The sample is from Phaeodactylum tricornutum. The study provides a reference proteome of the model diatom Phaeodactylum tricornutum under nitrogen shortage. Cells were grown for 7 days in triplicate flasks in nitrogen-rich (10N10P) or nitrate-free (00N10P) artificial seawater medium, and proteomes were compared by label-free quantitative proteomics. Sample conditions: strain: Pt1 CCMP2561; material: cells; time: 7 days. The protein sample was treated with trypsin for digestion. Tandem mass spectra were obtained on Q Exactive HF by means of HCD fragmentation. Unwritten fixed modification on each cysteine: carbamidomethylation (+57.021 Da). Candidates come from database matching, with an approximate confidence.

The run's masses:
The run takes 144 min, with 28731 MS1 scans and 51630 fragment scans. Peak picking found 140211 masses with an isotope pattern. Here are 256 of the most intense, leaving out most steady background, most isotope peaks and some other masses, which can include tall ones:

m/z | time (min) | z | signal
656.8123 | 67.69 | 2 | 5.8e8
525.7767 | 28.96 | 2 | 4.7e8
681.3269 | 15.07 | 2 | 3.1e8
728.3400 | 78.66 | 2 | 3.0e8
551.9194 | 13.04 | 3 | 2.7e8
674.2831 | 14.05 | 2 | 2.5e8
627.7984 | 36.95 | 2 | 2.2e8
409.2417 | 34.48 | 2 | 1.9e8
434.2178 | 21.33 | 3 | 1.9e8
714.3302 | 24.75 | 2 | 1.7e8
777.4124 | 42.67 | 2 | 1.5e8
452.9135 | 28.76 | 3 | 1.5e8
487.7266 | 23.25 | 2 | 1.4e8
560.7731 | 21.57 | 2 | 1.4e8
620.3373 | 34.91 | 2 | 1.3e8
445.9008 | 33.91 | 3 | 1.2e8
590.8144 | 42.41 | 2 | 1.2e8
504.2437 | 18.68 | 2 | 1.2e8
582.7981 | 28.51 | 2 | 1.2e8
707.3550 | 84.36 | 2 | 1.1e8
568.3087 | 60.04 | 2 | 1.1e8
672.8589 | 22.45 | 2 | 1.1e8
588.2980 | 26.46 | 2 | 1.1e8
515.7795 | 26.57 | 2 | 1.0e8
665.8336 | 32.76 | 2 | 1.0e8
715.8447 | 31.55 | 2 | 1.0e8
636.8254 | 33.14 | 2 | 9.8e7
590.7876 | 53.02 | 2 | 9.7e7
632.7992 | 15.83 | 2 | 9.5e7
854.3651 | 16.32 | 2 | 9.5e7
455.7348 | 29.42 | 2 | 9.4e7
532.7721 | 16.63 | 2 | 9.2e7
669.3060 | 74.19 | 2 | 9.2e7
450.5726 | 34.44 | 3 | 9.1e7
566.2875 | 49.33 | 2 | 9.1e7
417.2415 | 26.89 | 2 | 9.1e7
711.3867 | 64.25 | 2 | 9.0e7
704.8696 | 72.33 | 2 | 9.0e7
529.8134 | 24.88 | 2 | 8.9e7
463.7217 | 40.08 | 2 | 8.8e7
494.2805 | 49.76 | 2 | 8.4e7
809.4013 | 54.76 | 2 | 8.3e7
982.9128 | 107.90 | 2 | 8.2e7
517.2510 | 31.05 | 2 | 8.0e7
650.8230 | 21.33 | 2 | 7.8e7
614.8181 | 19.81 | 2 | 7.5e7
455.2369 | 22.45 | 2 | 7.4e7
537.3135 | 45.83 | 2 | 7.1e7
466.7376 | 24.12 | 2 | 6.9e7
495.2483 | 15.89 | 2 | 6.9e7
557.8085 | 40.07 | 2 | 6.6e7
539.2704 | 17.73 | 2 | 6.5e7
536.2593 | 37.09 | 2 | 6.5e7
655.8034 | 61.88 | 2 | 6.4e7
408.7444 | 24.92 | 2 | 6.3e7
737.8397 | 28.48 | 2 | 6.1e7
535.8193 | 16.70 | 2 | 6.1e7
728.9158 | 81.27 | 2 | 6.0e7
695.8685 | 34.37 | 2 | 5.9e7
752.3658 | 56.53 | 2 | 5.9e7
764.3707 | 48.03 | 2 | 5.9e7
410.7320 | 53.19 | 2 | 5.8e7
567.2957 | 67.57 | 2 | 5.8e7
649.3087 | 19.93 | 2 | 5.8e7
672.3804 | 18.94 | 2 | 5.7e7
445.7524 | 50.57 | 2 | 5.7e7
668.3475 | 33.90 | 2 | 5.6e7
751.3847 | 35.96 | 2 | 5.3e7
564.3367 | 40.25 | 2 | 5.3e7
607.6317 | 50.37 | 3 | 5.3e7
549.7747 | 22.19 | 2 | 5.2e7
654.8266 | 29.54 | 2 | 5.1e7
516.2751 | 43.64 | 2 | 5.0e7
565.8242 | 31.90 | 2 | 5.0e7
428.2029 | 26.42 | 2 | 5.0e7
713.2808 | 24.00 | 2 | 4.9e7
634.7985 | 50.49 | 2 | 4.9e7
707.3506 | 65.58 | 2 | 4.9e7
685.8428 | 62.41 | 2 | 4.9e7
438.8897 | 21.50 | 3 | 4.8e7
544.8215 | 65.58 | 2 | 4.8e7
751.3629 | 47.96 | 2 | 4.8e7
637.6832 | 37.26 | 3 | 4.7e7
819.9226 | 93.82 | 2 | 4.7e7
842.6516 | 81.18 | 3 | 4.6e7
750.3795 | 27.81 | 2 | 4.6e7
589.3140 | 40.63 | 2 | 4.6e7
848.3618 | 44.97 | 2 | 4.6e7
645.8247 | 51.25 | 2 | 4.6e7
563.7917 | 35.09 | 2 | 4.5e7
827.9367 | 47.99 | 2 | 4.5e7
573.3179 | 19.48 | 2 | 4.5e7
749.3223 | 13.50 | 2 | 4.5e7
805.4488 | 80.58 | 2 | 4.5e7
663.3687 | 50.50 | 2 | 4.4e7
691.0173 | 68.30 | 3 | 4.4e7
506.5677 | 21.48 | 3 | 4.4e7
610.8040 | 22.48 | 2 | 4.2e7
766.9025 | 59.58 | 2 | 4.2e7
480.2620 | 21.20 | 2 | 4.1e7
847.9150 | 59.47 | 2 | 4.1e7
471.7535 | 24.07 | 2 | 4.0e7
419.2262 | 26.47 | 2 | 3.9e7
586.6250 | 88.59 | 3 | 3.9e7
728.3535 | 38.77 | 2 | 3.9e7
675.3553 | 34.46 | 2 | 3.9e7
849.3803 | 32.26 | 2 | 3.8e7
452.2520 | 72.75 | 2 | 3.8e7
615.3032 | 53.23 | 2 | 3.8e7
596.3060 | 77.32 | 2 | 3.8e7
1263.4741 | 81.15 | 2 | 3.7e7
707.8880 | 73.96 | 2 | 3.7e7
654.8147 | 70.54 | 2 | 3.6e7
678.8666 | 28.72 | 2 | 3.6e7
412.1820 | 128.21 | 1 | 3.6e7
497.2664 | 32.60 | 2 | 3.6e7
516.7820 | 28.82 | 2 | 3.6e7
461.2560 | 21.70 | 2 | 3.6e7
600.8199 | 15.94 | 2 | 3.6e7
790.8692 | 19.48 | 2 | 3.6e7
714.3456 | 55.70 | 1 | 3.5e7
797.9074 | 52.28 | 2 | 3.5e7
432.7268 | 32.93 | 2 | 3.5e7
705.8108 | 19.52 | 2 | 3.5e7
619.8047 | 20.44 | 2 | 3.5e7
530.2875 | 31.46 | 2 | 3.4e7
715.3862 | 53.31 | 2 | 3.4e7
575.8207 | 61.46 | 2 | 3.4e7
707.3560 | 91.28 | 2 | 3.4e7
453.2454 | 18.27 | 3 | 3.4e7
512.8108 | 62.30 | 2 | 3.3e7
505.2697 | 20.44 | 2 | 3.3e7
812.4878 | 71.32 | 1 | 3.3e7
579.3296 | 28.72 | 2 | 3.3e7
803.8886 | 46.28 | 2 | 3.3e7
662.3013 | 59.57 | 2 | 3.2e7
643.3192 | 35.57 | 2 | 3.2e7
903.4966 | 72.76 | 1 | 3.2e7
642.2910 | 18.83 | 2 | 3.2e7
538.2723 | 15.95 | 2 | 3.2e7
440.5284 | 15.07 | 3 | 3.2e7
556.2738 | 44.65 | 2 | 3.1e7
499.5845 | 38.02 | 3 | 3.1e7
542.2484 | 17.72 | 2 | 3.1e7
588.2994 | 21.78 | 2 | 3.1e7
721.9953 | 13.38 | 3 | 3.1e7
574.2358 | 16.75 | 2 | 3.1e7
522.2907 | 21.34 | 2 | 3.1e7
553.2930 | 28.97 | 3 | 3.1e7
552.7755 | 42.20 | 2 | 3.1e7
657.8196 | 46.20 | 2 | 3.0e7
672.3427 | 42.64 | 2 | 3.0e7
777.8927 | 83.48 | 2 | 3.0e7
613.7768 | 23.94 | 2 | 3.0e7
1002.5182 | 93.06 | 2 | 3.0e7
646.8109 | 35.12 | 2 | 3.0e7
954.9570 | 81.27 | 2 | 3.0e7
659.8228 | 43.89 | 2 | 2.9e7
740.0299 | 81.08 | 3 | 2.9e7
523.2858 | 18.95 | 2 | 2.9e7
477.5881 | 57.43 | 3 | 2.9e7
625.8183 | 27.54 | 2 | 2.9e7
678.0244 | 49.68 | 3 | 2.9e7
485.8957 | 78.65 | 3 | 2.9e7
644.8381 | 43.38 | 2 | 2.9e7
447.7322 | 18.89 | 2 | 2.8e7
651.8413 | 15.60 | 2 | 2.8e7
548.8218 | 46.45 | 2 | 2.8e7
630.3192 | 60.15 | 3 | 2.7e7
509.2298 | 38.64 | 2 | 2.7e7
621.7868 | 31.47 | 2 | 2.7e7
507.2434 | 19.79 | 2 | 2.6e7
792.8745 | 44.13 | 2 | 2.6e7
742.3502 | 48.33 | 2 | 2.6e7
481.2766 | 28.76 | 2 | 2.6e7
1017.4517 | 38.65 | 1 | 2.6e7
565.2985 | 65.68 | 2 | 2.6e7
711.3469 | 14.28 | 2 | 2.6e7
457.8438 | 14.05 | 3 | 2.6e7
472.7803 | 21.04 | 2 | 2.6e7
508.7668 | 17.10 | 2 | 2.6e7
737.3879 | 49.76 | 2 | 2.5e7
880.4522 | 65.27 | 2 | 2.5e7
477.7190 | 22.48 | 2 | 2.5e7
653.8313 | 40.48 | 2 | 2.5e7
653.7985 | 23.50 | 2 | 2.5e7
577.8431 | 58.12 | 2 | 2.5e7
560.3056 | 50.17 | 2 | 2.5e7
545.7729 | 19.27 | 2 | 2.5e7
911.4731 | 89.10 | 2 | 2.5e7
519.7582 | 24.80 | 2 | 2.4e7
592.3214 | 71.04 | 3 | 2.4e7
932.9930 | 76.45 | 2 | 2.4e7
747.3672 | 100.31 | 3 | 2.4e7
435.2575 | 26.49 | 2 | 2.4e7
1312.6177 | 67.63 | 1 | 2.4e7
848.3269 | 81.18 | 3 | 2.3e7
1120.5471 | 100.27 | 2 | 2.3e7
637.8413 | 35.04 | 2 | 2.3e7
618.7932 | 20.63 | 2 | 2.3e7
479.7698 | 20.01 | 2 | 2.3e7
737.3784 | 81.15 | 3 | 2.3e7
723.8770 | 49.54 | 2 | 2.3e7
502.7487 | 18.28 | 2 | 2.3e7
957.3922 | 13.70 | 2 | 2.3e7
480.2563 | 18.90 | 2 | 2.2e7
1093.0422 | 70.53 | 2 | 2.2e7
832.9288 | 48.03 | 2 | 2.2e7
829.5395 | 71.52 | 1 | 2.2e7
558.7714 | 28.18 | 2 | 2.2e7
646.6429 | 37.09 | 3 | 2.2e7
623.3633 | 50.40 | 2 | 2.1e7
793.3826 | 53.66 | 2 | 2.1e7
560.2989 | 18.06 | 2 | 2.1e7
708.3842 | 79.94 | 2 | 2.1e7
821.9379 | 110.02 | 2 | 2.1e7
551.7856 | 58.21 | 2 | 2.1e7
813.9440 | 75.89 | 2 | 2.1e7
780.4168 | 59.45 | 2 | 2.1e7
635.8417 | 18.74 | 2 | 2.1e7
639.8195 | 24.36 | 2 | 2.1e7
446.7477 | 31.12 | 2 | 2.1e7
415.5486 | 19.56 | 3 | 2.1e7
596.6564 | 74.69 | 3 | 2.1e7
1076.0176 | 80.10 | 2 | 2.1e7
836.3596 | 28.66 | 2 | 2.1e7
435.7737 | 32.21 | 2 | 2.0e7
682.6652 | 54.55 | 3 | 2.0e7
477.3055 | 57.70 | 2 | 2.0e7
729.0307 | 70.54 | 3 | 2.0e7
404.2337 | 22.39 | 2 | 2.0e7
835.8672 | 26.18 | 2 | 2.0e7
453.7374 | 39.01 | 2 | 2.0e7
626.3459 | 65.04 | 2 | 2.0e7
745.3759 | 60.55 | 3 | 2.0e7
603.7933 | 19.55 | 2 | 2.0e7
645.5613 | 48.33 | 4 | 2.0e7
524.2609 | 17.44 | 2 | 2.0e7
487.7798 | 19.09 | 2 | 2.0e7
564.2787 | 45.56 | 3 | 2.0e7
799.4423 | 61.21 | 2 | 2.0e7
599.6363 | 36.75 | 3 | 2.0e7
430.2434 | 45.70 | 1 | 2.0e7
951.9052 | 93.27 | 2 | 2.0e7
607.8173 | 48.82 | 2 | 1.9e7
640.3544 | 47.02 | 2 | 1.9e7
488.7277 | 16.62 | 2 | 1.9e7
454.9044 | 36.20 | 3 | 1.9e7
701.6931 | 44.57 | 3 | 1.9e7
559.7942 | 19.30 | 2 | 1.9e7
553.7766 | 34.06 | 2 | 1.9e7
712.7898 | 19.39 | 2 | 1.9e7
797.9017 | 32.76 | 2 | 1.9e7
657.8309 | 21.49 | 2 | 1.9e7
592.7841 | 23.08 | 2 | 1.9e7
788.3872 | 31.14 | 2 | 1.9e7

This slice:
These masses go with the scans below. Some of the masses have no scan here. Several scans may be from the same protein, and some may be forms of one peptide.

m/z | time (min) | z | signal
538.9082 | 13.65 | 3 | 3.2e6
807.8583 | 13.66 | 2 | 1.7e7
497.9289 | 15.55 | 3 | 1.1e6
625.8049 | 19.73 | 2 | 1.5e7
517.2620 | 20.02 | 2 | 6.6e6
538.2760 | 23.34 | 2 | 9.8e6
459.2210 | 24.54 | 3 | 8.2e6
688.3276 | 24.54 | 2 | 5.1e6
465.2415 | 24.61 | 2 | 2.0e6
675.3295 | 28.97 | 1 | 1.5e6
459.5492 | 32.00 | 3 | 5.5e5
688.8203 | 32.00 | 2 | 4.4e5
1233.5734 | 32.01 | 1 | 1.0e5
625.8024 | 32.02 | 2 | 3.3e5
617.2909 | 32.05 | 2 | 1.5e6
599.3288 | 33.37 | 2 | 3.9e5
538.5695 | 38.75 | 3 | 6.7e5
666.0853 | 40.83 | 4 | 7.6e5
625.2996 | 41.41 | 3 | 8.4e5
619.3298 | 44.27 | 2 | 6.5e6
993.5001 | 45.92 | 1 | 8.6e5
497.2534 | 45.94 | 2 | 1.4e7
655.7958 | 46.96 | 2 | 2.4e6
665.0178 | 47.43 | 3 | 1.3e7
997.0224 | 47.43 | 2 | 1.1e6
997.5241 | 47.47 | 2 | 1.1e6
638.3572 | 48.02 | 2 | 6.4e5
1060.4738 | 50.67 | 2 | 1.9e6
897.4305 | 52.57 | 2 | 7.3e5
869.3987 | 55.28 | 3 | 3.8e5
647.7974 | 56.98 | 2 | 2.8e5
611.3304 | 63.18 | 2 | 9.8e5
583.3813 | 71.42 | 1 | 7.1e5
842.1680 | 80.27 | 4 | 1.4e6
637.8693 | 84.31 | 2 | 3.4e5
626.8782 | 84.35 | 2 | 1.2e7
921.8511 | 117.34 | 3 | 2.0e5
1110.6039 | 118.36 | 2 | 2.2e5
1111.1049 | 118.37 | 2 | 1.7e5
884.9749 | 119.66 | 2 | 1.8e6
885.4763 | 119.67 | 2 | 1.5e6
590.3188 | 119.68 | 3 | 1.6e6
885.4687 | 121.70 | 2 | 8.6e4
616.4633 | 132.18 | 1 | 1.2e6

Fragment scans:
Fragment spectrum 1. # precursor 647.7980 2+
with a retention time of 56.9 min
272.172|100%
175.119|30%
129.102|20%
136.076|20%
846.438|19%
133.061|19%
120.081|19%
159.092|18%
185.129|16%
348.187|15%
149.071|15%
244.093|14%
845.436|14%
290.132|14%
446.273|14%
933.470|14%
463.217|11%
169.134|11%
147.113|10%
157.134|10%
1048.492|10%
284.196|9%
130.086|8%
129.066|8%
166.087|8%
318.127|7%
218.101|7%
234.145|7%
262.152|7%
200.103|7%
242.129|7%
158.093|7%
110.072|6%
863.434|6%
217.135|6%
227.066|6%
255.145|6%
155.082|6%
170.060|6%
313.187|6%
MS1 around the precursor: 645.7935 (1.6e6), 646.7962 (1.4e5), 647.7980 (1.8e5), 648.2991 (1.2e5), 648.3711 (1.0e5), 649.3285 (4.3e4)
Peak labels: y1 at 175.119, y2 at 272.172, b2 at 318.127, y1-NH3 at 158.093, y2-NH3 at 255.145, a2 at 290.132, immonium Y at 136.076, immonium W at 159.092
ID: WMIAEGYGDPR
How sure: very likely
Also possible: n/a
Source protein: Aconitate hydratase B (PHATRDRAFT_26290, B7FUR4)

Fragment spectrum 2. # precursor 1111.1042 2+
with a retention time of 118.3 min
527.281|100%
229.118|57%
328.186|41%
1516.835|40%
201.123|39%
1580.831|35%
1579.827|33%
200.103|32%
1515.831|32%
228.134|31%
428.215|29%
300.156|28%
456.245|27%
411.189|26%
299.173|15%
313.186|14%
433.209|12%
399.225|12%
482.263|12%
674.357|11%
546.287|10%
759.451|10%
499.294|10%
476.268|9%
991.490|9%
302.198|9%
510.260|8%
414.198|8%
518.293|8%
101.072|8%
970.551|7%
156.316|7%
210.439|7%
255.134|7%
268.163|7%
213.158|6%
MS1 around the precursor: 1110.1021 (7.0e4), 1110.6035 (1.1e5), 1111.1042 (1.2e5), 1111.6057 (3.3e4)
Peak labels: y4 at 476.268, y7 at 759.451, y14 at 1579.827, b2 at 229.118, b3 at 328.186, b4 at 456.245, b5 at 527.281, y9-CH4SO at 970.551, y14-CH4SO at 1515.831, b5-NH3 at 510.260, a2 at 201.123, int(QA) at 200.103, int(LV) at 213.158, int(VQ) at 228.134, int(VQA) at 299.173, int(QAI) at 313.186, int(PYTA) at 433.209, int(PYTAI) at 546.287, immonium Q at 101.072, y14-CH4SO+i at 1516.835, y14+i at 1580.831
ID: DLVQAIPYTAIQM[Oxidation]GLLTVEK with an M+2 precursor
How sure: very likely
Also possible: n/a
Source protein: Aconitate hydratase B (PHATRDRAFT_26290, B7FUR4)

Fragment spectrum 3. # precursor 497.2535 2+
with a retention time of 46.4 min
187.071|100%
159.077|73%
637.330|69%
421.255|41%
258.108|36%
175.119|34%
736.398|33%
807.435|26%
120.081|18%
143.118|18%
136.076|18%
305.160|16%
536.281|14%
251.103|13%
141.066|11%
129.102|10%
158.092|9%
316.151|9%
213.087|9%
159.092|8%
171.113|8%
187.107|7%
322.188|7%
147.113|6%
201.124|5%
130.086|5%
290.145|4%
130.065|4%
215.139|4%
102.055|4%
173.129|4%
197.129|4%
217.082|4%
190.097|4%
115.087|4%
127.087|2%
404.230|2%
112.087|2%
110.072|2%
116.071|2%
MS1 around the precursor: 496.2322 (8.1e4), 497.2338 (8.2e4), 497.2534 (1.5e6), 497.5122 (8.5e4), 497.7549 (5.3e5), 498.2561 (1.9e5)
Peak labels: y1 at 175.119, y2 at 322.188, y3 at 421.255, y4 at 536.281, y5 at 637.330, y6 at 736.398, y7 at 807.435, b2 at 187.071, b3 at 258.108, y1-NH3 at 158.092, y2-NH3 at 305.160, a2 at 159.077, int(AV-CO) at 143.118, int(AV) at 171.113, int(VT-CO) at 173.129, int(VT) at 201.124, int(TD) at 217.082, int(VTD) at 316.151, immonium R-NH3 at 112.087, immonium F at 120.081
ID: DAAVTDVFR
How sure: near certain
Also possible: n/a
Source protein: Aconitate hydratase B (PHATRDRAFT_26290, B7FUR4)

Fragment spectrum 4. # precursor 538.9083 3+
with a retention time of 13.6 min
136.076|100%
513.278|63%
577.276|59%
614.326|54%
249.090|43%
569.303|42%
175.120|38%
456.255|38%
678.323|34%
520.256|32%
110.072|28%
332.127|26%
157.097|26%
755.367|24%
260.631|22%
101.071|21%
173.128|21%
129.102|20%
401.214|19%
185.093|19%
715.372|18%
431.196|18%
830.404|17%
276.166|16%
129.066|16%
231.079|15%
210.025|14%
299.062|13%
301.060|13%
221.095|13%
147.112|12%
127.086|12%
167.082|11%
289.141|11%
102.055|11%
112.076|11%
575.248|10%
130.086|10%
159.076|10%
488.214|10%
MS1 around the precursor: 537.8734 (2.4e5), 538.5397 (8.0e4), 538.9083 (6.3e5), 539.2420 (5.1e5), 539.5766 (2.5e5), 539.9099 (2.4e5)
Peak labels: y1 at 175.120, y2 at 276.166, y4 at 520.256, y4²⁺ at 260.631, y5 at 577.276, y5²⁺ at 289.141, y6 at 678.323, b2 at 249.090, y4-CH4SO at 456.255, y5-CH4SO at 513.278, y6-CH4SO at 614.326, y7-CH4SO at 715.372, y8-CH4SO at 830.404, b2-CH4SO at 185.093, b2-H2O at 231.079, b3-H2O at 332.127, b4-H2O at 431.196, b5-H2O at 488.214, b6-H2O at 575.248, a2 at 221.095, immonium Q at 101.071
ID: M[Oxidation]TTVGSQDTTGPM[Oxidation]TR
How sure: very likely
Also possible: n/a
Source protein: Aconitate hydratase B (PHATRDRAFT_26290, B7FUR4)

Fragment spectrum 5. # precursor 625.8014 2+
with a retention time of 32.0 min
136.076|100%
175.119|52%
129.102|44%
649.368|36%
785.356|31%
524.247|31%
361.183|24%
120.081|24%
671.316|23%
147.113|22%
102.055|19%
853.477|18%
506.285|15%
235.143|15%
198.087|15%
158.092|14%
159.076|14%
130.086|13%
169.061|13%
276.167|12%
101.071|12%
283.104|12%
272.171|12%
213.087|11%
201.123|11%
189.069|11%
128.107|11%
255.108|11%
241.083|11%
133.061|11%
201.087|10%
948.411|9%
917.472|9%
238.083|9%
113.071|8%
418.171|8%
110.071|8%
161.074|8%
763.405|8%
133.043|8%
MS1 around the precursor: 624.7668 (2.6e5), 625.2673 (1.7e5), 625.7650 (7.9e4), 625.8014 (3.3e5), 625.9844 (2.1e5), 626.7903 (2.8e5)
Peak labels: y1 at 175.119, y2 at 276.167, y5 at 649.368, y6 at 763.405, y1-NH3 at 158.092, b2-NH3 at 241.083, a1 at 101.071, immonium E at 102.055, immonium Y at 136.076
ID: QEETNPYITR
How sure: very likely
Also possible: n/a
Source protein: Aconitate hydratase B (PHATRDRAFT_26290, B7FUR4)

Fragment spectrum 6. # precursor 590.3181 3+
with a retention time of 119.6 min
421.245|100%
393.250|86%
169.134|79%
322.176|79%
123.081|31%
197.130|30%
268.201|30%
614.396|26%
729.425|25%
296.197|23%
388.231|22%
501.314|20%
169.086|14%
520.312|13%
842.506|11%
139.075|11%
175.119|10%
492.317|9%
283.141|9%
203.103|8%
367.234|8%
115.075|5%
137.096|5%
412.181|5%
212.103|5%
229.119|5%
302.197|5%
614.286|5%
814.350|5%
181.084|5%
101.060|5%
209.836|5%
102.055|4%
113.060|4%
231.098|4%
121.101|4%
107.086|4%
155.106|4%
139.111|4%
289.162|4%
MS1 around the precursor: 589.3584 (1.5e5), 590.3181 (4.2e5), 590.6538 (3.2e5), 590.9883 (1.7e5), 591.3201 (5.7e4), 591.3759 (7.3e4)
Peak labels: y1 at 175.119, y2 at 289.162, y3 at 388.231, y4 at 501.314, y5 at 614.396, y6 at 729.425, y7 at 842.506, b2 at 231.098, b6 at 614.286, b8 at 814.350, a2 at 203.103, immonium E at 102.055
ID: TETPNAEALLDLLVNR
How sure: near certain
Also possible: n/a
Source protein: Aconitate hydratase B (PHATRDRAFT_26290, B7FUR4)

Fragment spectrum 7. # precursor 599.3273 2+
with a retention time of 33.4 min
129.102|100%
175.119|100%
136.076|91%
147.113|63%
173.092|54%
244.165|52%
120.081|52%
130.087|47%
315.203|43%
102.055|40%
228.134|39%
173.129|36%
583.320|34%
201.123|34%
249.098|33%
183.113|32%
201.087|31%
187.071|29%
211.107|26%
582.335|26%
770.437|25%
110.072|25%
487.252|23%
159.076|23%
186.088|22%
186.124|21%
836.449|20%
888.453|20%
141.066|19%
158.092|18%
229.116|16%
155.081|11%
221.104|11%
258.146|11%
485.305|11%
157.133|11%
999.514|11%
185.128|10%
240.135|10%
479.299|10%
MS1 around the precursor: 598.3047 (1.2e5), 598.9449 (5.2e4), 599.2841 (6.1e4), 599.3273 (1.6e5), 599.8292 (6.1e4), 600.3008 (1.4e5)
Peak labels: y1 at 147.113, y2 at 244.165, y3 at 315.203, y5 at 485.305, y8 at 770.437, b2 at 228.134, y1-H2O at 129.102, y1-NH3 at 130.087, b2-NH3 at 211.107, immonium E at 102.055
ID: LNEADGLGIAPK
How sure: near certain
Also possible: n/a
Source protein: Aconitate hydratase B (PHATRDRAFT_26290, B7FUR4)

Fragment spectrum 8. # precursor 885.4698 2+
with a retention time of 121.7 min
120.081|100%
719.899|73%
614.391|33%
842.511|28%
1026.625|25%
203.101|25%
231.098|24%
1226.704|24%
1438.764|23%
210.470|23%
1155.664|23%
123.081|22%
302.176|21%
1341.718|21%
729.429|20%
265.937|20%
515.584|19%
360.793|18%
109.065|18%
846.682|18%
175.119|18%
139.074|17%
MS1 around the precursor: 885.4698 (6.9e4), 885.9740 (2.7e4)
Against scan 6, this peptide measures about 0.99 Da heavier. The peaks in common include that scan's b2, y1, y5, y6 and y7.
Peak labels: y1 at 175.119, y5 at 614.391, y6 at 729.429, y7 at 842.511, y9 at 1026.625, y10 at 1155.664, y11 at 1226.704, y12 at 1341.718, y13 at 1438.764, y13²⁺ at 719.899, b2 at 231.098, a2 at 203.101
ID: TETPN[Deamidated]AEALLDLLVNR
How sure: very likely
Also possible: n/a
Source protein: Aconitate hydratase B (PHATRDRAFT_26290, B7FUR4)

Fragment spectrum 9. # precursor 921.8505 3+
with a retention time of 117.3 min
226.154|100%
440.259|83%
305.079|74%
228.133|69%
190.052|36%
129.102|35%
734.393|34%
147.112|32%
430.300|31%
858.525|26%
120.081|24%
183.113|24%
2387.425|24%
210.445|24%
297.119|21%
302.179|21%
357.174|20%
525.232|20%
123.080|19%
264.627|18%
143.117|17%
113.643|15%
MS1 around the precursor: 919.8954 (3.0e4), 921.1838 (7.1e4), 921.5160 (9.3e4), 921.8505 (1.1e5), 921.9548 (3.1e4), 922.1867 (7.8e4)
Peak labels: y1 at 147.112, y4 at 430.300, y8 at 858.525, b2 at 228.133, b3 at 357.174, y1-H2O at 129.102, b5-H2O at 525.232
ID: LNEADGLGIAPKPLSAEQVSDLIAVLK with an M+2 precursor
How sure: toss-up
Also possible: n/a
Source protein: Aconitate hydratase B (PHATRDRAFT_26290, B7FUR4), if the peptide is right

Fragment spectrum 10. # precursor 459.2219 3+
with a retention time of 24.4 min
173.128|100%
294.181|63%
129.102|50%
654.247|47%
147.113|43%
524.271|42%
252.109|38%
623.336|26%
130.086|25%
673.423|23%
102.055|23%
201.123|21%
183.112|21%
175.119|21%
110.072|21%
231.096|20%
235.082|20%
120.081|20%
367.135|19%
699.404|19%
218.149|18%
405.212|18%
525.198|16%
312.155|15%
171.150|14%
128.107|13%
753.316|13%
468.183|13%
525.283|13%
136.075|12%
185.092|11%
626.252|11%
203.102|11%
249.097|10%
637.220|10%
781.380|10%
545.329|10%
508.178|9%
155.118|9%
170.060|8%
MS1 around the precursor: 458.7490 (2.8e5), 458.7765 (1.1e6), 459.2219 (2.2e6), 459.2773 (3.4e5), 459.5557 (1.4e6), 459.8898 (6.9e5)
Peak labels: y1 at 147.113, y2 at 294.181, y4 at 524.271, y5 at 623.336, b2 at 252.109, b3 at 367.135, b4 at 468.183, b6 at 654.247, b7 at 753.316, y1-H2O at 129.102, y1-NH3 at 130.086, y3-H2O at 405.212, b2-NH3 at 235.082, b5-NH3 at 508.178, b6-NH3 at 637.220, a6 at 626.252, int(VT-CO) at 173.128, int(VT-H2O) at 183.112, int(VT) at 201.123, int(TE-CO) at 203.102, int(TE) at 231.096, immonium E at 102.055, immonium H at 110.072, immonium F at 120.081
ID: NHDTGEVVTEFK
How sure: near certain
Also possible: n/a
Source protein: Aconitate hydratase B (PHATRDRAFT_26290, B7FUR4)

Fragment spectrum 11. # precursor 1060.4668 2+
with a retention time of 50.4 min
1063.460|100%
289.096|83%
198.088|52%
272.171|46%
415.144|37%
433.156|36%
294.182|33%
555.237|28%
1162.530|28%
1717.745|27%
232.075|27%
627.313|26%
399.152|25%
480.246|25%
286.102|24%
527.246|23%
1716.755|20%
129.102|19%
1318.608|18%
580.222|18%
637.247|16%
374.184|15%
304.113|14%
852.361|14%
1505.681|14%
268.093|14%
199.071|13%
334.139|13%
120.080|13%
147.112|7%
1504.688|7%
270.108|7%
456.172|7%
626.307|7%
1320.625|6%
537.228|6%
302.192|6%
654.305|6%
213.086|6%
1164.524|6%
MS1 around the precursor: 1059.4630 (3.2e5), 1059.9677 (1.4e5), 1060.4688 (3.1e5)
Peak labels: y2 at 272.171, y6 at 852.361, y8 at 1063.460, y9 at 1162.530, y11 at 1318.608, y13 at 1504.688, y15 at 1716.755, b2 at 232.075, b3 at 289.096, b16 at 1717.745, int(PD) at 213.086, int(PDG) at 270.108, int(PDGE) at 399.152, int(PDGEG) at 456.172, int(PDGEGV) at 555.237, y13+i at 1505.681
ID: ACGLPDGEGVVPNQYCEPR with an M+2 precursor
How sure: very likely
Also possible: n/a
Source protein: Aconitate hydratase B (PHATRDRAFT_26290, B7FUR4)

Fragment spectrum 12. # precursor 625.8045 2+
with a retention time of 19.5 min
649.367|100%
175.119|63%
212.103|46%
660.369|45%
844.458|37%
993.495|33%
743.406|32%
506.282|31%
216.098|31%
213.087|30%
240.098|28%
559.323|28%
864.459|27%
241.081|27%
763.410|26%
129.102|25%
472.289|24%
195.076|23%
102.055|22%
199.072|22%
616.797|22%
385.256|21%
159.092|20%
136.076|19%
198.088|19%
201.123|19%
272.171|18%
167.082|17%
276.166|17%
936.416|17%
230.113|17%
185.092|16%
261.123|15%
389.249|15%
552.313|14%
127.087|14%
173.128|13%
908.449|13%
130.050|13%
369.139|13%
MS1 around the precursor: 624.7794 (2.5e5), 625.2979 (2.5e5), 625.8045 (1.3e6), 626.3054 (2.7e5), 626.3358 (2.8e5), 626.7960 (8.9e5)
The same precursor as scan 5, but 13 min earlier. The peaks in common include that scan's y1, y2, y5 and y6.
Peak labels: y1 at 175.119, y2 at 276.166, y3 at 389.249, y4 at 552.313, y5 at 649.367, y6 at 763.410, y7 at 864.459, y8 at 993.495, b2-H2O at 240.098, b2-NH3 at 241.081, b3-H2O at 369.139, a2 at 230.113, parent-H2O²⁺ at 616.797, int(TN-H2O) at 198.088, int(NP) at 212.103, int(TN) at 216.098, int(PY) at 261.123, immonium E at 102.055, immonium Y at 136.076
ID: QEETNPYITR
How sure: near certain
Also possible: n/a
Source protein: Aconitate hydratase B (PHATRDRAFT_26290, B7FUR4)

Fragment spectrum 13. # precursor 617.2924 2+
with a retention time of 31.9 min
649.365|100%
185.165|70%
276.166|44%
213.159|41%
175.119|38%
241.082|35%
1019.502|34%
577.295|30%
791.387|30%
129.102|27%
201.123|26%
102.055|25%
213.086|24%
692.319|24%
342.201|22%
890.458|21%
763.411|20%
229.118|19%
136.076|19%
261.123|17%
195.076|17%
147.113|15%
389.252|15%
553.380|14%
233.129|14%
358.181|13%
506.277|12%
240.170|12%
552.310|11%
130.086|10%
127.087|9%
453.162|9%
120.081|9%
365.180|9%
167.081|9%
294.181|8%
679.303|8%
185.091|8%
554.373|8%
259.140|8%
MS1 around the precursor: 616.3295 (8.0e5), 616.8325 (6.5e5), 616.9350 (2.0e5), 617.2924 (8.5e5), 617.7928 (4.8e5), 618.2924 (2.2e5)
Relative to scan 5, this peptide measures about 17.02 Da lighter. The peaks in common include scan 5's y1, y2, y5 and y6.
Peak labels: y1 at 175.119, y2 at 276.166, y3 at 389.252, y4 at 552.310, y5 at 649.365, y6 at 763.411, b2 at 241.082, y2-NH3 at 259.140, b4-H2O at 453.162, a2 at 213.086, immonium E at 102.055, immonium Y at 136.076
ID: [Gln->pyro-Glu]-QEETNPYITR
How sure: near certain
Also possible: n/a
Source protein: Aconitate hydratase B (PHATRDRAFT_26290, B7FUR4)

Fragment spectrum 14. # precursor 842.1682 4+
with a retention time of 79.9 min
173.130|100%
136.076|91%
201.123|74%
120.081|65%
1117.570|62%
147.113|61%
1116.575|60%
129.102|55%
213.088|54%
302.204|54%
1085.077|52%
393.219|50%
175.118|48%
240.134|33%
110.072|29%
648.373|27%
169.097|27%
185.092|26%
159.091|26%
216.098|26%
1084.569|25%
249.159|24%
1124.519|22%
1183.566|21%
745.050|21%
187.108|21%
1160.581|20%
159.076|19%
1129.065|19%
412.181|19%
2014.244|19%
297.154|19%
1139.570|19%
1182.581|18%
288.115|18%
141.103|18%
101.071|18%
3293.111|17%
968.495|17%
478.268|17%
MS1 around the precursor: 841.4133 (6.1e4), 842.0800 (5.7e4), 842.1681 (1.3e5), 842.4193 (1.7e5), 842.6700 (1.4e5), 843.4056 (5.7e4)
Peak labels: y1 at 147.113, y4 at 478.268, y6 at 648.373, y7²⁺ at 393.219, y17²⁺ at 968.495, y20²⁺ at 1116.575, b2 at 201.123, y1-H2O at 129.102, b3-H2O at 240.134, a2 at 173.130, int(PAQ) at 297.154, int(PAQD) at 412.181, immonium Q at 101.071, immonium H at 110.072, immonium W at 159.091
ID: VTGETNTDDLSPAQDAWSRPDIPLHAVAM[Oxidation]LK with an M+1 precursor
How sure: toss-up
Also possible: n/a
Source protein: Aconitate hydratase B (PHATRDRAFT_26290, B7FUR4), if the peptide is right

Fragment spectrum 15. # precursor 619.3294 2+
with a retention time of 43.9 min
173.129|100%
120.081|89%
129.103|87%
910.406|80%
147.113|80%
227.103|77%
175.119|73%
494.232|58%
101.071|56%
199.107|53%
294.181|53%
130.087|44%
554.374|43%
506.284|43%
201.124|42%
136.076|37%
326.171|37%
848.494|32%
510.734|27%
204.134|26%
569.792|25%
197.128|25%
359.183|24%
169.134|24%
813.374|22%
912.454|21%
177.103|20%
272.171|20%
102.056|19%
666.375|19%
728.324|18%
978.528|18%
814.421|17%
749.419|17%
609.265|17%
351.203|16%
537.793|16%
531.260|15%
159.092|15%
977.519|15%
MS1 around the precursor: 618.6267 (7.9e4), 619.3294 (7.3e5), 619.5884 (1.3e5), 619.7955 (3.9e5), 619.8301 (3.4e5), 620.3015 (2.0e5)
Peak labels: y1 at 147.113, y2 at 294.181, y6 at 666.375, y10²⁺ at 569.792, b2 at 197.128, b3 at 326.171, y1-H2O at 129.103, y1-NH3 at 130.087, y7-CH4SO at 749.419, y10-CH4SO²⁺ at 537.793, a2 at 169.134, immonium E at 102.056, immonium F at 120.081
ID: VPEVM[Oxidation]TATVFK
How sure: near certain
Also possible: n/a
Source protein: Aconitate hydratase B (PHATRDRAFT_26290, B7FUR4)

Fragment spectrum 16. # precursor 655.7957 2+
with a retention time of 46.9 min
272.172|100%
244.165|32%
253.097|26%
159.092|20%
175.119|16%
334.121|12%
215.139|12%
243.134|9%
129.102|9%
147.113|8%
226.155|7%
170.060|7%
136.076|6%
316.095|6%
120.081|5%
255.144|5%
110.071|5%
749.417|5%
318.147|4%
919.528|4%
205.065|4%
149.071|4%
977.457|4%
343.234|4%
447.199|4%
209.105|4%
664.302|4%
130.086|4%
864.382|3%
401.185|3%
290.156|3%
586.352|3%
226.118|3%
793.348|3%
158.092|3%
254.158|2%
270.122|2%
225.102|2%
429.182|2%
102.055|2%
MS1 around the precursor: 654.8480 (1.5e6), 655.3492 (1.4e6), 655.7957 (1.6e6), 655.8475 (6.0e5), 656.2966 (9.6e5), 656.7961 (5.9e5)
Relative to scan 1, the neutral mass is about 16.00 Da heavier. The peaks in common include that scan's y1 and y2. Moved by the same mass: scan 1's b2 to 334.121.
Peak labels: y1 at 175.119, y2 at 272.172, y6 at 664.302, y7 at 793.348, y8 at 864.382, y9 at 977.457, b2 at 334.121, b3 at 447.199, y1-NH3 at 158.092, y2-NH3 at 255.144, b2-CH4SO at 270.122, immonium E at 102.055, immonium Y at 136.076, immonium W at 159.092
ID: WM[Oxidation]IAEGYGDPR
How sure: near certain
Also possible: n/a
Source protein: Aconitate hydratase B (PHATRDRAFT_26290, B7FUR4)

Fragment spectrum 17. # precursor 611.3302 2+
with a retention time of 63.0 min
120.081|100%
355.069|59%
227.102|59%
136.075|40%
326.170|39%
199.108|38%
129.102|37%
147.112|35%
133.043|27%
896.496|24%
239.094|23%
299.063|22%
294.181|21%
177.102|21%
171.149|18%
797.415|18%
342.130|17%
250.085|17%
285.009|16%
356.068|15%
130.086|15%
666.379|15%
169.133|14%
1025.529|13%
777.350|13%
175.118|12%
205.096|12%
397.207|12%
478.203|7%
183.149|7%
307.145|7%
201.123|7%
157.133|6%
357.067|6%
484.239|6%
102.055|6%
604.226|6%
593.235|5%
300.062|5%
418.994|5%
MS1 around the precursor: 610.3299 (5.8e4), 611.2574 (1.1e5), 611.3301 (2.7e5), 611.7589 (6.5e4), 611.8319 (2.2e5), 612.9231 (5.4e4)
Relative to scan 15, this peptide measures about 16.00 Da lighter. Shared peaks include that scan's b3, y1, y2 and y6.
Peak labels: y1 at 147.112, y2 at 294.181, y6 at 666.379, y7 at 797.415, y9 at 1025.529, b3 at 326.170, y1-H2O at 129.102, y1-NH3 at 130.086, a2 at 169.133, immonium E at 102.055, immonium F at 120.081
ID: VPEVMTATVFK
How sure: near certain
Also possible: n/a
Source protein: Aconitate hydratase B (PHATRDRAFT_26290, B7FUR4)

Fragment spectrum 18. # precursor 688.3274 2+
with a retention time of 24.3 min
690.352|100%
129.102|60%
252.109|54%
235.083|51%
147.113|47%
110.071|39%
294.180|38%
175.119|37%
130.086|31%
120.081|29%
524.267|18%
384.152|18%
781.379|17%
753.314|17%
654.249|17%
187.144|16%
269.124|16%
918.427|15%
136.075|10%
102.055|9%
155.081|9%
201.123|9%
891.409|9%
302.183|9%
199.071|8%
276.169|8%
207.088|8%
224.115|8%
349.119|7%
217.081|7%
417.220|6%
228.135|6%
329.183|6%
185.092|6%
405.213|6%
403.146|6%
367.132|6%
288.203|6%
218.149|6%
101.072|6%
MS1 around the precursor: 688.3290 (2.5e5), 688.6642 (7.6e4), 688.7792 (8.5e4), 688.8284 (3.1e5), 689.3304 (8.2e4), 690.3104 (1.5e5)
Same neutral mass as scan 10, at another charge and at about the same time. The peaks in common include that scan's b2, b3, b6, b7, y1, y2 and y4.
Peak labels: y1 at 147.113, y2 at 294.180, y4 at 524.267, b2 at 252.109, b3 at 367.132, b6 at 654.249, b7 at 753.314, y1-H2O at 129.102, y1-NH3 at 130.086, y2-H2O at 276.169, y3-H2O at 405.213, y7-H2O²⁺ at 417.220, b2-NH3 at 235.083, b3-H2O at 349.119, a2 at 224.115, int(DT-H2O) at 199.071, int(VT) at 201.123, int(DT) at 217.081, int(DTGE) at 403.146, immonium E at 102.055, immonium H at 110.071, immonium F at 120.081
ID: NHDTGEVVTEFK
How sure: near certain
Also possible: n/a
Source protein: Aconitate hydratase B (PHATRDRAFT_26290, B7FUR4)

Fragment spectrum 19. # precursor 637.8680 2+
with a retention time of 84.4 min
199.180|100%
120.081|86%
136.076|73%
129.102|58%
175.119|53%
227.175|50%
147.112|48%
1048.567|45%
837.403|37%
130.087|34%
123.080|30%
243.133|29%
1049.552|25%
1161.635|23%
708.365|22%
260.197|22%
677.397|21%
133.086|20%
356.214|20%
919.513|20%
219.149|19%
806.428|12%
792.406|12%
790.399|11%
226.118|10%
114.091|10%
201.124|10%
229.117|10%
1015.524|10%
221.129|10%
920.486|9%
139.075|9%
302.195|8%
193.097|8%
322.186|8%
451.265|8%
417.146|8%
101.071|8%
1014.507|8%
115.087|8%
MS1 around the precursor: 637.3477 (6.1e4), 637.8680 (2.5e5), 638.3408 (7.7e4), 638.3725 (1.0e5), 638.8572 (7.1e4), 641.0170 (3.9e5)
Peak labels: y1 at 147.112, y2 at 260.197, y7 at 806.428, y8 at 919.513, y9 at 1048.567, y10 at 1161.635, b2 at 227.175, b3 at 356.214, b9 at 1015.524, y1-H2O at 129.102, y1-NH3 at 130.087, y8-H2O²⁺ at 451.265, a2 at 199.180, immonium Q at 101.071
ID: ILEIEGLPQLK and a sodium ion in place of a proton (+21.982 Da), position not fixed by the fragments
How sure: very likely
Also possible: n/a
Source protein: Aconitate hydratase B (PHATRDRAFT_26290, B7FUR4)

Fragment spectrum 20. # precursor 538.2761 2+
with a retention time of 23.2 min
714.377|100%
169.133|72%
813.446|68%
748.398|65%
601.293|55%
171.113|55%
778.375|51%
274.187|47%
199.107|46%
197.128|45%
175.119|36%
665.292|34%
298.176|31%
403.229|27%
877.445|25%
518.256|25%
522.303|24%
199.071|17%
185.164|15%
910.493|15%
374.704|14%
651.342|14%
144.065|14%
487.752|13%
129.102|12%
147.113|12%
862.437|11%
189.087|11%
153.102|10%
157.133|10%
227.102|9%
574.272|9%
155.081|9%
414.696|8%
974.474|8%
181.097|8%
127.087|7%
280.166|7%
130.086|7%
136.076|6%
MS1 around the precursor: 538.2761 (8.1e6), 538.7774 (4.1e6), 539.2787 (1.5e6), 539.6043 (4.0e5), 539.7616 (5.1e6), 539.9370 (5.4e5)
Peak labels: y1 at 175.119, y2 at 274.187, y3 at 403.229, y4 at 518.256, y5 at 665.292, y6 at 778.375, y7 at 877.445, y8²⁺ at 487.752, b2 at 199.107, b3 at 298.176, y5-CH4SO at 601.293, y6-CH4SO at 714.377, y7-CH4SO at 813.446, y8-CH4SO at 910.493, b2-H2O at 181.097, b3-H2O at 280.166, a2 at 171.113
ID: TPVIM[Oxidation]DEVR
How sure: near certain
Also possible: n/a
Source protein: Aconitate hydratase B (PHATRDRAFT_26290, B7FUR4)

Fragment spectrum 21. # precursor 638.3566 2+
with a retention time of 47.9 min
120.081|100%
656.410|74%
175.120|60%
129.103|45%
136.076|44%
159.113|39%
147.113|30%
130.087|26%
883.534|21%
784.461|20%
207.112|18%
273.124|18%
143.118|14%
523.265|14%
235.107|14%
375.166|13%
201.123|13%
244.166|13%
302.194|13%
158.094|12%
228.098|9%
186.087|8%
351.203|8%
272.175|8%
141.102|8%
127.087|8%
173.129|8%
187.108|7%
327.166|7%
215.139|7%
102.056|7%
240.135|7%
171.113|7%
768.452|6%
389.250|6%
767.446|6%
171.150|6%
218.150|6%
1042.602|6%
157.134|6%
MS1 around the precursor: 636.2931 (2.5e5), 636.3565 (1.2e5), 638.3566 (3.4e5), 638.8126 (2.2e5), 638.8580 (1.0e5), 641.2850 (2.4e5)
Peak labels: y1 at 175.120, y3 at 389.250, y6 at 656.410, y7 at 784.461, y8 at 883.534, b2 at 235.107, y1-NH3 at 158.094, y7-NH3 at 767.446, b4-H2O at 375.166, a2 at 207.112, int(GI-CO) at 143.118, int(GI) at 171.113, int(TV-CO) at 173.129, int(TV) at 201.123, int(IT) at 215.139, immonium F at 120.081
ID: FSGTVQPGITLR
How sure: near certain
Also possible: n/a
Source protein: Aconitate hydratase B (PHATRDRAFT_26290, B7FUR4)

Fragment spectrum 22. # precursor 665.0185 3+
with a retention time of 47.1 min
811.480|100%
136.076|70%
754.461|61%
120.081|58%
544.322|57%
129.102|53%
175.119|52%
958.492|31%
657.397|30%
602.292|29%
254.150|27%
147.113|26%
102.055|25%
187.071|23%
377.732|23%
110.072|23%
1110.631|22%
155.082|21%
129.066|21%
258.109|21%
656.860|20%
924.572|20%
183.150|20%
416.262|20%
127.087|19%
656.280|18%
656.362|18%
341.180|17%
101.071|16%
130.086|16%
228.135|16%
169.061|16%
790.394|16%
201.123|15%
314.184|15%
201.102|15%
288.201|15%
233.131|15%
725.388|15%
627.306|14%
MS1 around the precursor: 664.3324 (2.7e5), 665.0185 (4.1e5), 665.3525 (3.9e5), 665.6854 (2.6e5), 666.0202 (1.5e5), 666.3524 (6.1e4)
Peak labels: y1 at 175.119, y2 at 288.201, y3 at 416.262, y4 at 544.322, y5 at 657.397, y6 at 754.461, y6²⁺ at 377.732, y7 at 811.480, y8 at 924.572, y10 at 1110.631, b2 at 187.071, b2-H2O at 169.061, a1 at 102.055, int(GP-CO) at 127.087, int(GP) at 155.082, int(IN) at 228.135, int(PDK) at 341.180, immonium Q at 101.071
ID: EGINPDKEGEIGPIQQIR
How sure: near certain
Also possible: n/a
Source protein: Aconitate hydratase B (PHATRDRAFT_26290, B7FUR4)

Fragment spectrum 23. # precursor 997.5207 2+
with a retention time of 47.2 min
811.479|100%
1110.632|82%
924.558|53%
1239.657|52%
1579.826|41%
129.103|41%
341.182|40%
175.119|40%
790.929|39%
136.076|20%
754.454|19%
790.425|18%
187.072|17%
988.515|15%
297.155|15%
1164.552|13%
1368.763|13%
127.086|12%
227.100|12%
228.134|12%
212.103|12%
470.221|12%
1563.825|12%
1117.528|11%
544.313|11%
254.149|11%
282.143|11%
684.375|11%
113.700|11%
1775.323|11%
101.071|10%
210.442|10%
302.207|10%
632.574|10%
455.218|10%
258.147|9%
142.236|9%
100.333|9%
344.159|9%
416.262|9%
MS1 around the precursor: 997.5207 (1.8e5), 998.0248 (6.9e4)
Peak labels: y1 at 175.119, y3 at 416.262, y4 at 544.313, y6 at 754.454, y7 at 811.479, y8 at 924.558, y10 at 1110.632, y11 at 1239.657, y12²⁺ at 684.375, y14 at 1579.826, y14²⁺ at 790.425, b2 at 187.072, b3-H2O at 282.143, b11-H2O at 1164.552, parent-NH3²⁺ at 988.515, int(NP) at 212.103, int(IN) at 228.134, int(PDK) at 341.182, int(PDKE) at 470.221, immonium Q at 101.071, y14²⁺+i at 790.929
ID: EGINPDKEGEIGPIQQIR with an M+1 precursor
How sure: near certain
Also possible: n/a
Source protein: Aconitate hydratase B (PHATRDRAFT_26290, B7FUR4)

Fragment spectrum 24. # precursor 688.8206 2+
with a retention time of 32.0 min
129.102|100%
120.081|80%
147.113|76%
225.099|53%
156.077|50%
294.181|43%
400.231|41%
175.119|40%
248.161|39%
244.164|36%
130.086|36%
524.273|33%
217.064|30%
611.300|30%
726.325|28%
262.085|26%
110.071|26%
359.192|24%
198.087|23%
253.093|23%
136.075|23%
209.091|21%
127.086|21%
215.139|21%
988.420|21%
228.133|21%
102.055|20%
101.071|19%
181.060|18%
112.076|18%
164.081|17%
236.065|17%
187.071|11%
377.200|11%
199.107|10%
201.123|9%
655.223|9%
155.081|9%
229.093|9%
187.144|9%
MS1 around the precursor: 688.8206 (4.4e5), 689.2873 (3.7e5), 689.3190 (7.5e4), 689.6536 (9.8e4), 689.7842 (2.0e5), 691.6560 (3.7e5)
Against scan 10, the neutral mass is about 0.98 Da heavier. Recurring here: that scan's y1, y2 and y4. Moved by the same mass: scan 10's b2 to 253.093.
Peak labels: y1 at 147.113, y2 at 294.181, y4 at 524.273, b2 at 253.093, y1-H2O at 129.102, y1-NH3 at 130.086, b2-NH3 at 236.065, a2 at 225.099, immonium E at 102.055, immonium H at 110.071, immonium F at 120.081
ID: N[Deamidated]HDTGEVVTEFK
How sure: very likely
Also possible: n/a
Source protein: Aconitate hydratase B (PHATRDRAFT_26290, B7FUR4)

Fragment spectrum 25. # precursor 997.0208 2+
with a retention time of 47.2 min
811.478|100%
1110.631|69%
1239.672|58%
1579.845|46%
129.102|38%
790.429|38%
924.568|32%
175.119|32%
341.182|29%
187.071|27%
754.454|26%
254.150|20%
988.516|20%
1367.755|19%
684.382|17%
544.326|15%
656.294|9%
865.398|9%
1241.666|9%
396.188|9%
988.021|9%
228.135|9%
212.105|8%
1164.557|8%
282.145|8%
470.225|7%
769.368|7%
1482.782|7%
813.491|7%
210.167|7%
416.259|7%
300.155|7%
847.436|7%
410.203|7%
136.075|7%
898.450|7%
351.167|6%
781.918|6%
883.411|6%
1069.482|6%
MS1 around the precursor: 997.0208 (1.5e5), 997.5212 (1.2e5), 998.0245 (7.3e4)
Same neutral mass as scan 22, at another charge and at about the same time. The peaks in common include scan 22's b2, y1, y3, y4, y6, y7, y8 and y10.
Peak labels: y1 at 175.119, y3 at 416.259, y4 at 544.326, y6 at 754.454, y7 at 811.478, y8 at 924.568, y10 at 1110.631, y11 at 1239.672, y12 at 1367.755, y12²⁺ at 684.382, y13 at 1482.782, y14 at 1579.845, y14²⁺ at 790.429, y15²⁺ at 847.436, b2 at 187.071, b3 at 300.155, b8 at 883.411, b10 at 1069.482, y14-NH3²⁺ at 781.918, b3-H2O at 282.145, b4-H2O at 396.188, b8-H2O at 865.398, b11-H2O at 1164.557, parent-H2O²⁺ at 988.021, parent-NH3²⁺ at 988.516, int(NP) at 212.105, int(IN) at 228.135, int(PDK) at 341.182, int(PDKE) at 470.225
ID: EGINPDKEGEIGPIQQIR
How sure: near certain
Also possible: n/a
Source protein: Aconitate hydratase B (PHATRDRAFT_26290, B7FUR4)

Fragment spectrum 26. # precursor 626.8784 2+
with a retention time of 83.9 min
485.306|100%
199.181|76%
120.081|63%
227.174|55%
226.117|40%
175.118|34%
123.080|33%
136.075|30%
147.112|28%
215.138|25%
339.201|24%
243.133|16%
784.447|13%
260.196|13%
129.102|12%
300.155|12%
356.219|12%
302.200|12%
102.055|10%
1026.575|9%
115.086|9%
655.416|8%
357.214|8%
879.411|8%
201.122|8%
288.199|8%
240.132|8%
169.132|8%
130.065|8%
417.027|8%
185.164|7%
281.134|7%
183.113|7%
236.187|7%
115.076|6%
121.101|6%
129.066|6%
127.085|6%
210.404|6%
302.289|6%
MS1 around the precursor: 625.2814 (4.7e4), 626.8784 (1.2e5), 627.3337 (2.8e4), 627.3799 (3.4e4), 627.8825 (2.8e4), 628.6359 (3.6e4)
Against scan 19, this peptide measures about 21.98 Da lighter. Recurring here: scan 19's b2, b3, y1 and y2. Moved by the same mass: that scan's y7 to 784.447, y9 to 1026.575.
Peak labels: y1 at 147.112, y2 at 260.196, y4 at 485.306, y6 at 655.416, y7 at 784.447, y9 at 1026.575, b2 at 227.174, b3 at 356.219, y1-H2O at 129.102, a2 at 199.181, int(LE-CO) at 215.138, int(PQ) at 226.117, int(LE) at 243.133, int(IEG) at 300.155, int(LPQ) at 339.201, immonium E at 102.055
ID: ILEIEGLPQLK
How sure: near certain
Also possible: n/a
Source protein: Aconitate hydratase B (PHATRDRAFT_26290, B7FUR4)

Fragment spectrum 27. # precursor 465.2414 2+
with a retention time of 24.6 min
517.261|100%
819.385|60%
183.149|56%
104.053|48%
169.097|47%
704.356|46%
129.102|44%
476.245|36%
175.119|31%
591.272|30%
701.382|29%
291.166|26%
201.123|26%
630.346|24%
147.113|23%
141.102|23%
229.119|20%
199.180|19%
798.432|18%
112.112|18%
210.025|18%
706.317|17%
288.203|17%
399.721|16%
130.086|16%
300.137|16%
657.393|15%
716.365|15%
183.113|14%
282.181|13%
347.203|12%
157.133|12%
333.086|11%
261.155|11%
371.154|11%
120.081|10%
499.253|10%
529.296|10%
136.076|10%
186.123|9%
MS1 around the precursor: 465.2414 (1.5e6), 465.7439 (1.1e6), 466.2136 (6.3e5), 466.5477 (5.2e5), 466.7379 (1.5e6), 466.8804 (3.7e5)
Peak labels: y1 at 147.113, y3 at 291.166, y5 at 517.261, y6 at 630.346, y7 at 701.382, y8 at 798.432, y8²⁺ at 399.721, b3 at 300.137, y1-H2O at 129.102, y1-NH3 at 130.086, y5-H2O at 499.253, int(PAL) at 282.181, int(PEGS) at 371.154, immonium M at 104.053
ID: MPALPEGSK
How sure: near certain
Also possible: n/a
Source protein: Aconitate hydratase B (PHATRDRAFT_26290, B7FUR4)

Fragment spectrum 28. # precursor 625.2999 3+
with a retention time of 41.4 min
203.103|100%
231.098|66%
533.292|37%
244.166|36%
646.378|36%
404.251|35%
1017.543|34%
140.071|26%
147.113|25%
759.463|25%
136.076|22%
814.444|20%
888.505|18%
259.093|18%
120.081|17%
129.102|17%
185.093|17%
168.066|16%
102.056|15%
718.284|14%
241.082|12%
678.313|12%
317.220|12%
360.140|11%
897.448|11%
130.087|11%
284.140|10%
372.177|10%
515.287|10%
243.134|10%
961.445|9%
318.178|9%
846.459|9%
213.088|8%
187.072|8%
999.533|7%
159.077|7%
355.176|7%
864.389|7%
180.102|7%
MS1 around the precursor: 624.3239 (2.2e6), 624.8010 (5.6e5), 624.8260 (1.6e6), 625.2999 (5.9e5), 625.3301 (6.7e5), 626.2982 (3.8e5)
Peak labels: y1 at 147.113, y2 at 244.166, y3²⁺ at 180.102, y9 at 999.533, y1-H2O at 129.102, y1-NH3 at 130.087, immonium E at 102.056
ID: MQEWLADPVLMEADPK with an M+1 precursor
How sure: toss-up
Also possible: n/a
Source protein: Aconitate hydratase B (PHATRDRAFT_26290, B7FUR4), if the peptide is right

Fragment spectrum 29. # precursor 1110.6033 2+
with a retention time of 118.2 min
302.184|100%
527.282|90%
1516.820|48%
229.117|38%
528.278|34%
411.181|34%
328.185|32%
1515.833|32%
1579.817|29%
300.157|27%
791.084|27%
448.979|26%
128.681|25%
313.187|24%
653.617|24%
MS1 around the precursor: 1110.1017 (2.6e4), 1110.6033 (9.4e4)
Peak labels: y14 at 1579.817, b2 at 229.117, b3 at 328.185, b5 at 527.282, y14-CH4SO at 1515.833, int(QAI) at 313.187
ID: DLVQAIPYTAIQM[Oxidation]GLLTVEK with an M+1 precursor
How sure: toss-up
Also possible: n/a
Source protein: Aconitate hydratase B (PHATRDRAFT_26290, B7FUR4), if the peptide is right

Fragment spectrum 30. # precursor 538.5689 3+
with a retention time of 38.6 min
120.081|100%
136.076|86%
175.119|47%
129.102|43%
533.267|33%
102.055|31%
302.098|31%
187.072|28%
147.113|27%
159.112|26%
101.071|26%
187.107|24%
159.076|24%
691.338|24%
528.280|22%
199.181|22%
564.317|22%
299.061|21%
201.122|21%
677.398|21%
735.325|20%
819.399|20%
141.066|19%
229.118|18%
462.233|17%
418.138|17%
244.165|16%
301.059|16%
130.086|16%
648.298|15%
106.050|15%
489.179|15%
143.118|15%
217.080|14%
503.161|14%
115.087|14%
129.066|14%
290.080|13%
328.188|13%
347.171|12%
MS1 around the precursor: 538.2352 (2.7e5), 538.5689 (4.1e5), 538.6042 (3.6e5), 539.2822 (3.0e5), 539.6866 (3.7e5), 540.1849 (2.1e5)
Peak labels: y1 at 175.119, y4 at 462.233, y5 at 533.267, y6 at 648.298, y7 at 735.325, b2 at 290.080, b3 at 418.138, b4 at 489.179, int(QAF) at 347.171, immonium Q at 101.071, immonium E at 102.055, immonium F at 120.081
ID: CEQAFELSDASAER with an M+1 precursor
How sure: near certain
Also possible: n/a
Source protein: Aconitate hydratase B (PHATRDRAFT_26290, B7FUR4)

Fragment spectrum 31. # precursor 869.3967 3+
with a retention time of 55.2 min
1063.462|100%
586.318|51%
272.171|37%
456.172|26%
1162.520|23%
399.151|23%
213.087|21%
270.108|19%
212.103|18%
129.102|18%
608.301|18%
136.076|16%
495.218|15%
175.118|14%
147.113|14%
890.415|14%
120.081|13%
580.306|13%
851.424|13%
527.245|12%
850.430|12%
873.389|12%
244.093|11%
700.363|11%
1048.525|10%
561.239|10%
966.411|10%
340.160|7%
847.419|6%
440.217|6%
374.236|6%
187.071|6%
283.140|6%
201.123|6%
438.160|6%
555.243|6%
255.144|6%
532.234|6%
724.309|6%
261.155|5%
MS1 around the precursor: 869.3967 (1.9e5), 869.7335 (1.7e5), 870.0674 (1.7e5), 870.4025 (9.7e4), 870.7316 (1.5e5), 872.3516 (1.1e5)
Peak labels: y1 at 175.118, y2 at 272.171, y4 at 561.239, y5 at 724.309, y7 at 966.411, y8 at 1063.462, y8²⁺ at 532.234, y9 at 1162.520, b8 at 890.415, y2-NH3 at 255.144, b8-NH3 at 873.389, int(GEG) at 244.093, int(PDG) at 270.108, int(PNQ) at 340.160, int(PDGE) at 399.151, int(PDGEG) at 456.172, int(PDGEGV) at 555.243, immonium Y at 136.076
ID: M[Oxidation]VAK[Carbamyl]ACGLPDGEGVVPNQYCEPR
How sure: long shot
Also possible: [Carbamyl]-M[Oxidation]VAKACGLPDGEGVVPNQYCEPR [long shot]
Same sequence; the site is what is uncertain.
Source protein: Aconitate hydratase B (PHATRDRAFT_26290, B7FUR4), if the peptide is right

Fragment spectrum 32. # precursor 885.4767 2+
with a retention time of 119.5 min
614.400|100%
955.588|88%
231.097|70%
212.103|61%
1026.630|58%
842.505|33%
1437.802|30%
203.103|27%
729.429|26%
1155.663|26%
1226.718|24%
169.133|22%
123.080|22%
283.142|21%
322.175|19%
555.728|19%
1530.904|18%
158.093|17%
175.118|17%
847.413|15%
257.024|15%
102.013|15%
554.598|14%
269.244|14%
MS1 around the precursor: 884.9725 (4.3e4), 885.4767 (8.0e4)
Peak labels: y1 at 175.118, y5 at 614.400, y6 at 729.429, y7 at 842.505, y8 at 955.588, y9 at 1026.630, y10 at 1155.663, y11 at 1226.718, y13 at 1437.802, b2 at 231.097, y1-NH3 at 158.093, a2 at 203.103, int(PN) at 212.103, int(PNA) at 283.142
ID: TETPNAEALLDLLVNR with an M+1 precursor
How sure: near certain
Also possible: n/a
Source protein: Aconitate hydratase B (PHATRDRAFT_26290, B7FUR4)

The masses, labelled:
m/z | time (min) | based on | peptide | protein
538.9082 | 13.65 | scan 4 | M[Oxidation]TTVGSQDTTGPM[Oxidation]TR | Aconitate hydratase B (B7FUR4)
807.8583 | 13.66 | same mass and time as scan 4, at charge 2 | M[Oxidation]TTVGSQDTTGPM[Oxidation]TR | Aconitate hydratase B (B7FUR4)
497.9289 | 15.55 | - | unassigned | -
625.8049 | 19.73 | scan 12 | QEETNPYITR | Aconitate hydratase B (B7FUR4)
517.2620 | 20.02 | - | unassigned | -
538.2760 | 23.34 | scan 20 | TPVIM[Oxidation]DEVR | Aconitate hydratase B (B7FUR4)
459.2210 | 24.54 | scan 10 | NHDTGEVVTEFK | Aconitate hydratase B (B7FUR4)
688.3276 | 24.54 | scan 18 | NHDTGEVVTEFK | Aconitate hydratase B (B7FUR4)
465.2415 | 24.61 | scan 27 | MPALPEGSK | Aconitate hydratase B (B7FUR4)
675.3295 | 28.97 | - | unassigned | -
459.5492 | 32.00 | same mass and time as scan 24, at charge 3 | N[Deamidated]HDTGEVVTEFK | Aconitate hydratase B (B7FUR4)
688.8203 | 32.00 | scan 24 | N[Deamidated]HDTGEVVTEFK | Aconitate hydratase B (B7FUR4)
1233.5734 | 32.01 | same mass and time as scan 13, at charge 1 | [Gln->pyro-Glu]-QEETNPYITR | Aconitate hydratase B (B7FUR4)
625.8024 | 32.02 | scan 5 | QEETNPYITR | Aconitate hydratase B (B7FUR4)
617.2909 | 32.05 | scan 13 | [Gln->pyro-Glu]-QEETNPYITR | Aconitate hydratase B (B7FUR4)
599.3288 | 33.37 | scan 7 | LNEADGLGIAPK | Aconitate hydratase B (B7FUR4)
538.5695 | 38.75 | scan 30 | CEQAFELSDASAER with an M+1 precursor | Aconitate hydratase B (B7FUR4)
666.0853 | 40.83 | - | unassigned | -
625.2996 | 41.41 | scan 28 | MQEWLADPVLMEADPK with an M+1 precursor (uncertain) | Aconitate hydratase B (B7FUR4), if the peptide is right
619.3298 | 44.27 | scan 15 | VPEVM[Oxidation]TATVFK | Aconitate hydratase B (B7FUR4)
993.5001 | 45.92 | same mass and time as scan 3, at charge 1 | DAAVTDVFR | Aconitate hydratase B (B7FUR4)
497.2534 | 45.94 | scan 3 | DAAVTDVFR | Aconitate hydratase B (B7FUR4)
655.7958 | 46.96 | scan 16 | WM[Oxidation]IAEGYGDPR | Aconitate hydratase B (B7FUR4)
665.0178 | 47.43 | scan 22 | EGINPDKEGEIGPIQQIR | Aconitate hydratase B (B7FUR4)
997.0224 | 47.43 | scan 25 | EGINPDKEGEIGPIQQIR | Aconitate hydratase B (B7FUR4)
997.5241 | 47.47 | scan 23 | EGINPDKEGEIGPIQQIR with an M+1 precursor | Aconitate hydratase B (B7FUR4)
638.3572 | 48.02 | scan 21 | FSGTVQPGITLR | Aconitate hydratase B (B7FUR4)
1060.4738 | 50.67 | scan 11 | ACGLPDGEGVVPNQYCEPR with an M+2 precursor | Aconitate hydratase B (B7FUR4)
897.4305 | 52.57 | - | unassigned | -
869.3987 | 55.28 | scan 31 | M[Oxidation]VAK[Carbamyl]ACGLPDGEGVVPNQYCEPR (only a guess) | Aconitate hydratase B (B7FUR4), if the peptide is right
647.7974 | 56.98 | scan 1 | WMIAEGYGDPR | Aconitate hydratase B (B7FUR4)
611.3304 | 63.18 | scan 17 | VPEVMTATVFK | Aconitate hydratase B (B7FUR4)
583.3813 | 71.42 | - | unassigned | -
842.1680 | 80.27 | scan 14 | VTGETNTDDLSPAQDAWSRPDIPLHAVAM[Oxidation]LK with an M+1 precursor (uncertain) | Aconitate hydratase B (B7FUR4), if the peptide is right
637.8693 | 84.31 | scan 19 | ILEIEGLPQLK with a sodium ion in place of a proton (+21.982 Da); the site is not settled | Aconitate hydratase B (B7FUR4)
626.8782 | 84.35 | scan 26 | ILEIEGLPQLK | Aconitate hydratase B (B7FUR4)
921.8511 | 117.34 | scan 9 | LNEADGLGIAPKPLSAEQVSDLIAVLK with an M+2 precursor (uncertain) | Aconitate hydratase B (B7FUR4), if the peptide is right
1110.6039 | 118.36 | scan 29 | DLVQAIPYTAIQM[Oxidation]GLLTVEK with an M+1 precursor (uncertain) | Aconitate hydratase B (B7FUR4), if the peptide is right
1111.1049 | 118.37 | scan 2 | DLVQAIPYTAIQM[Oxidation]GLLTVEK with an M+2 precursor | Aconitate hydratase B (B7FUR4)
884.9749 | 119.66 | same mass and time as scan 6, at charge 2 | TETPNAEALLDLLVNR | Aconitate hydratase B (B7FUR4)
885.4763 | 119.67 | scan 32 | TETPNAEALLDLLVNR with an M+1 precursor | Aconitate hydratase B (B7FUR4)
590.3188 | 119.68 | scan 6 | TETPNAEALLDLLVNR | Aconitate hydratase B (B7FUR4)
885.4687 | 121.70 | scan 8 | TETPN[Deamidated]AEALLDLLVNR | Aconitate hydratase B (B7FUR4)
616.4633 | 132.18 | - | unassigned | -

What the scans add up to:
- Scans 1, 2, 3, 4, 5, 6, 7, 8, 10, 11, 12, 13, 15, 16, 17, 18, 19, 20, 21, 22, 23, 24, 25, 26, 27, 30 and 32: 16 peptides of Aconitate hydratase B (PHATRDRAFT_26290, B7FUR4). These scans cover residues 114-125, 141-156, 178-187, 268-278, 313-330, 424-435, 438-446, 470-487, 502-535, 649-680, 691-715 and 742-752 of its 989 residues. Scans 9, 14, 28, 29 and 31 may belong here too.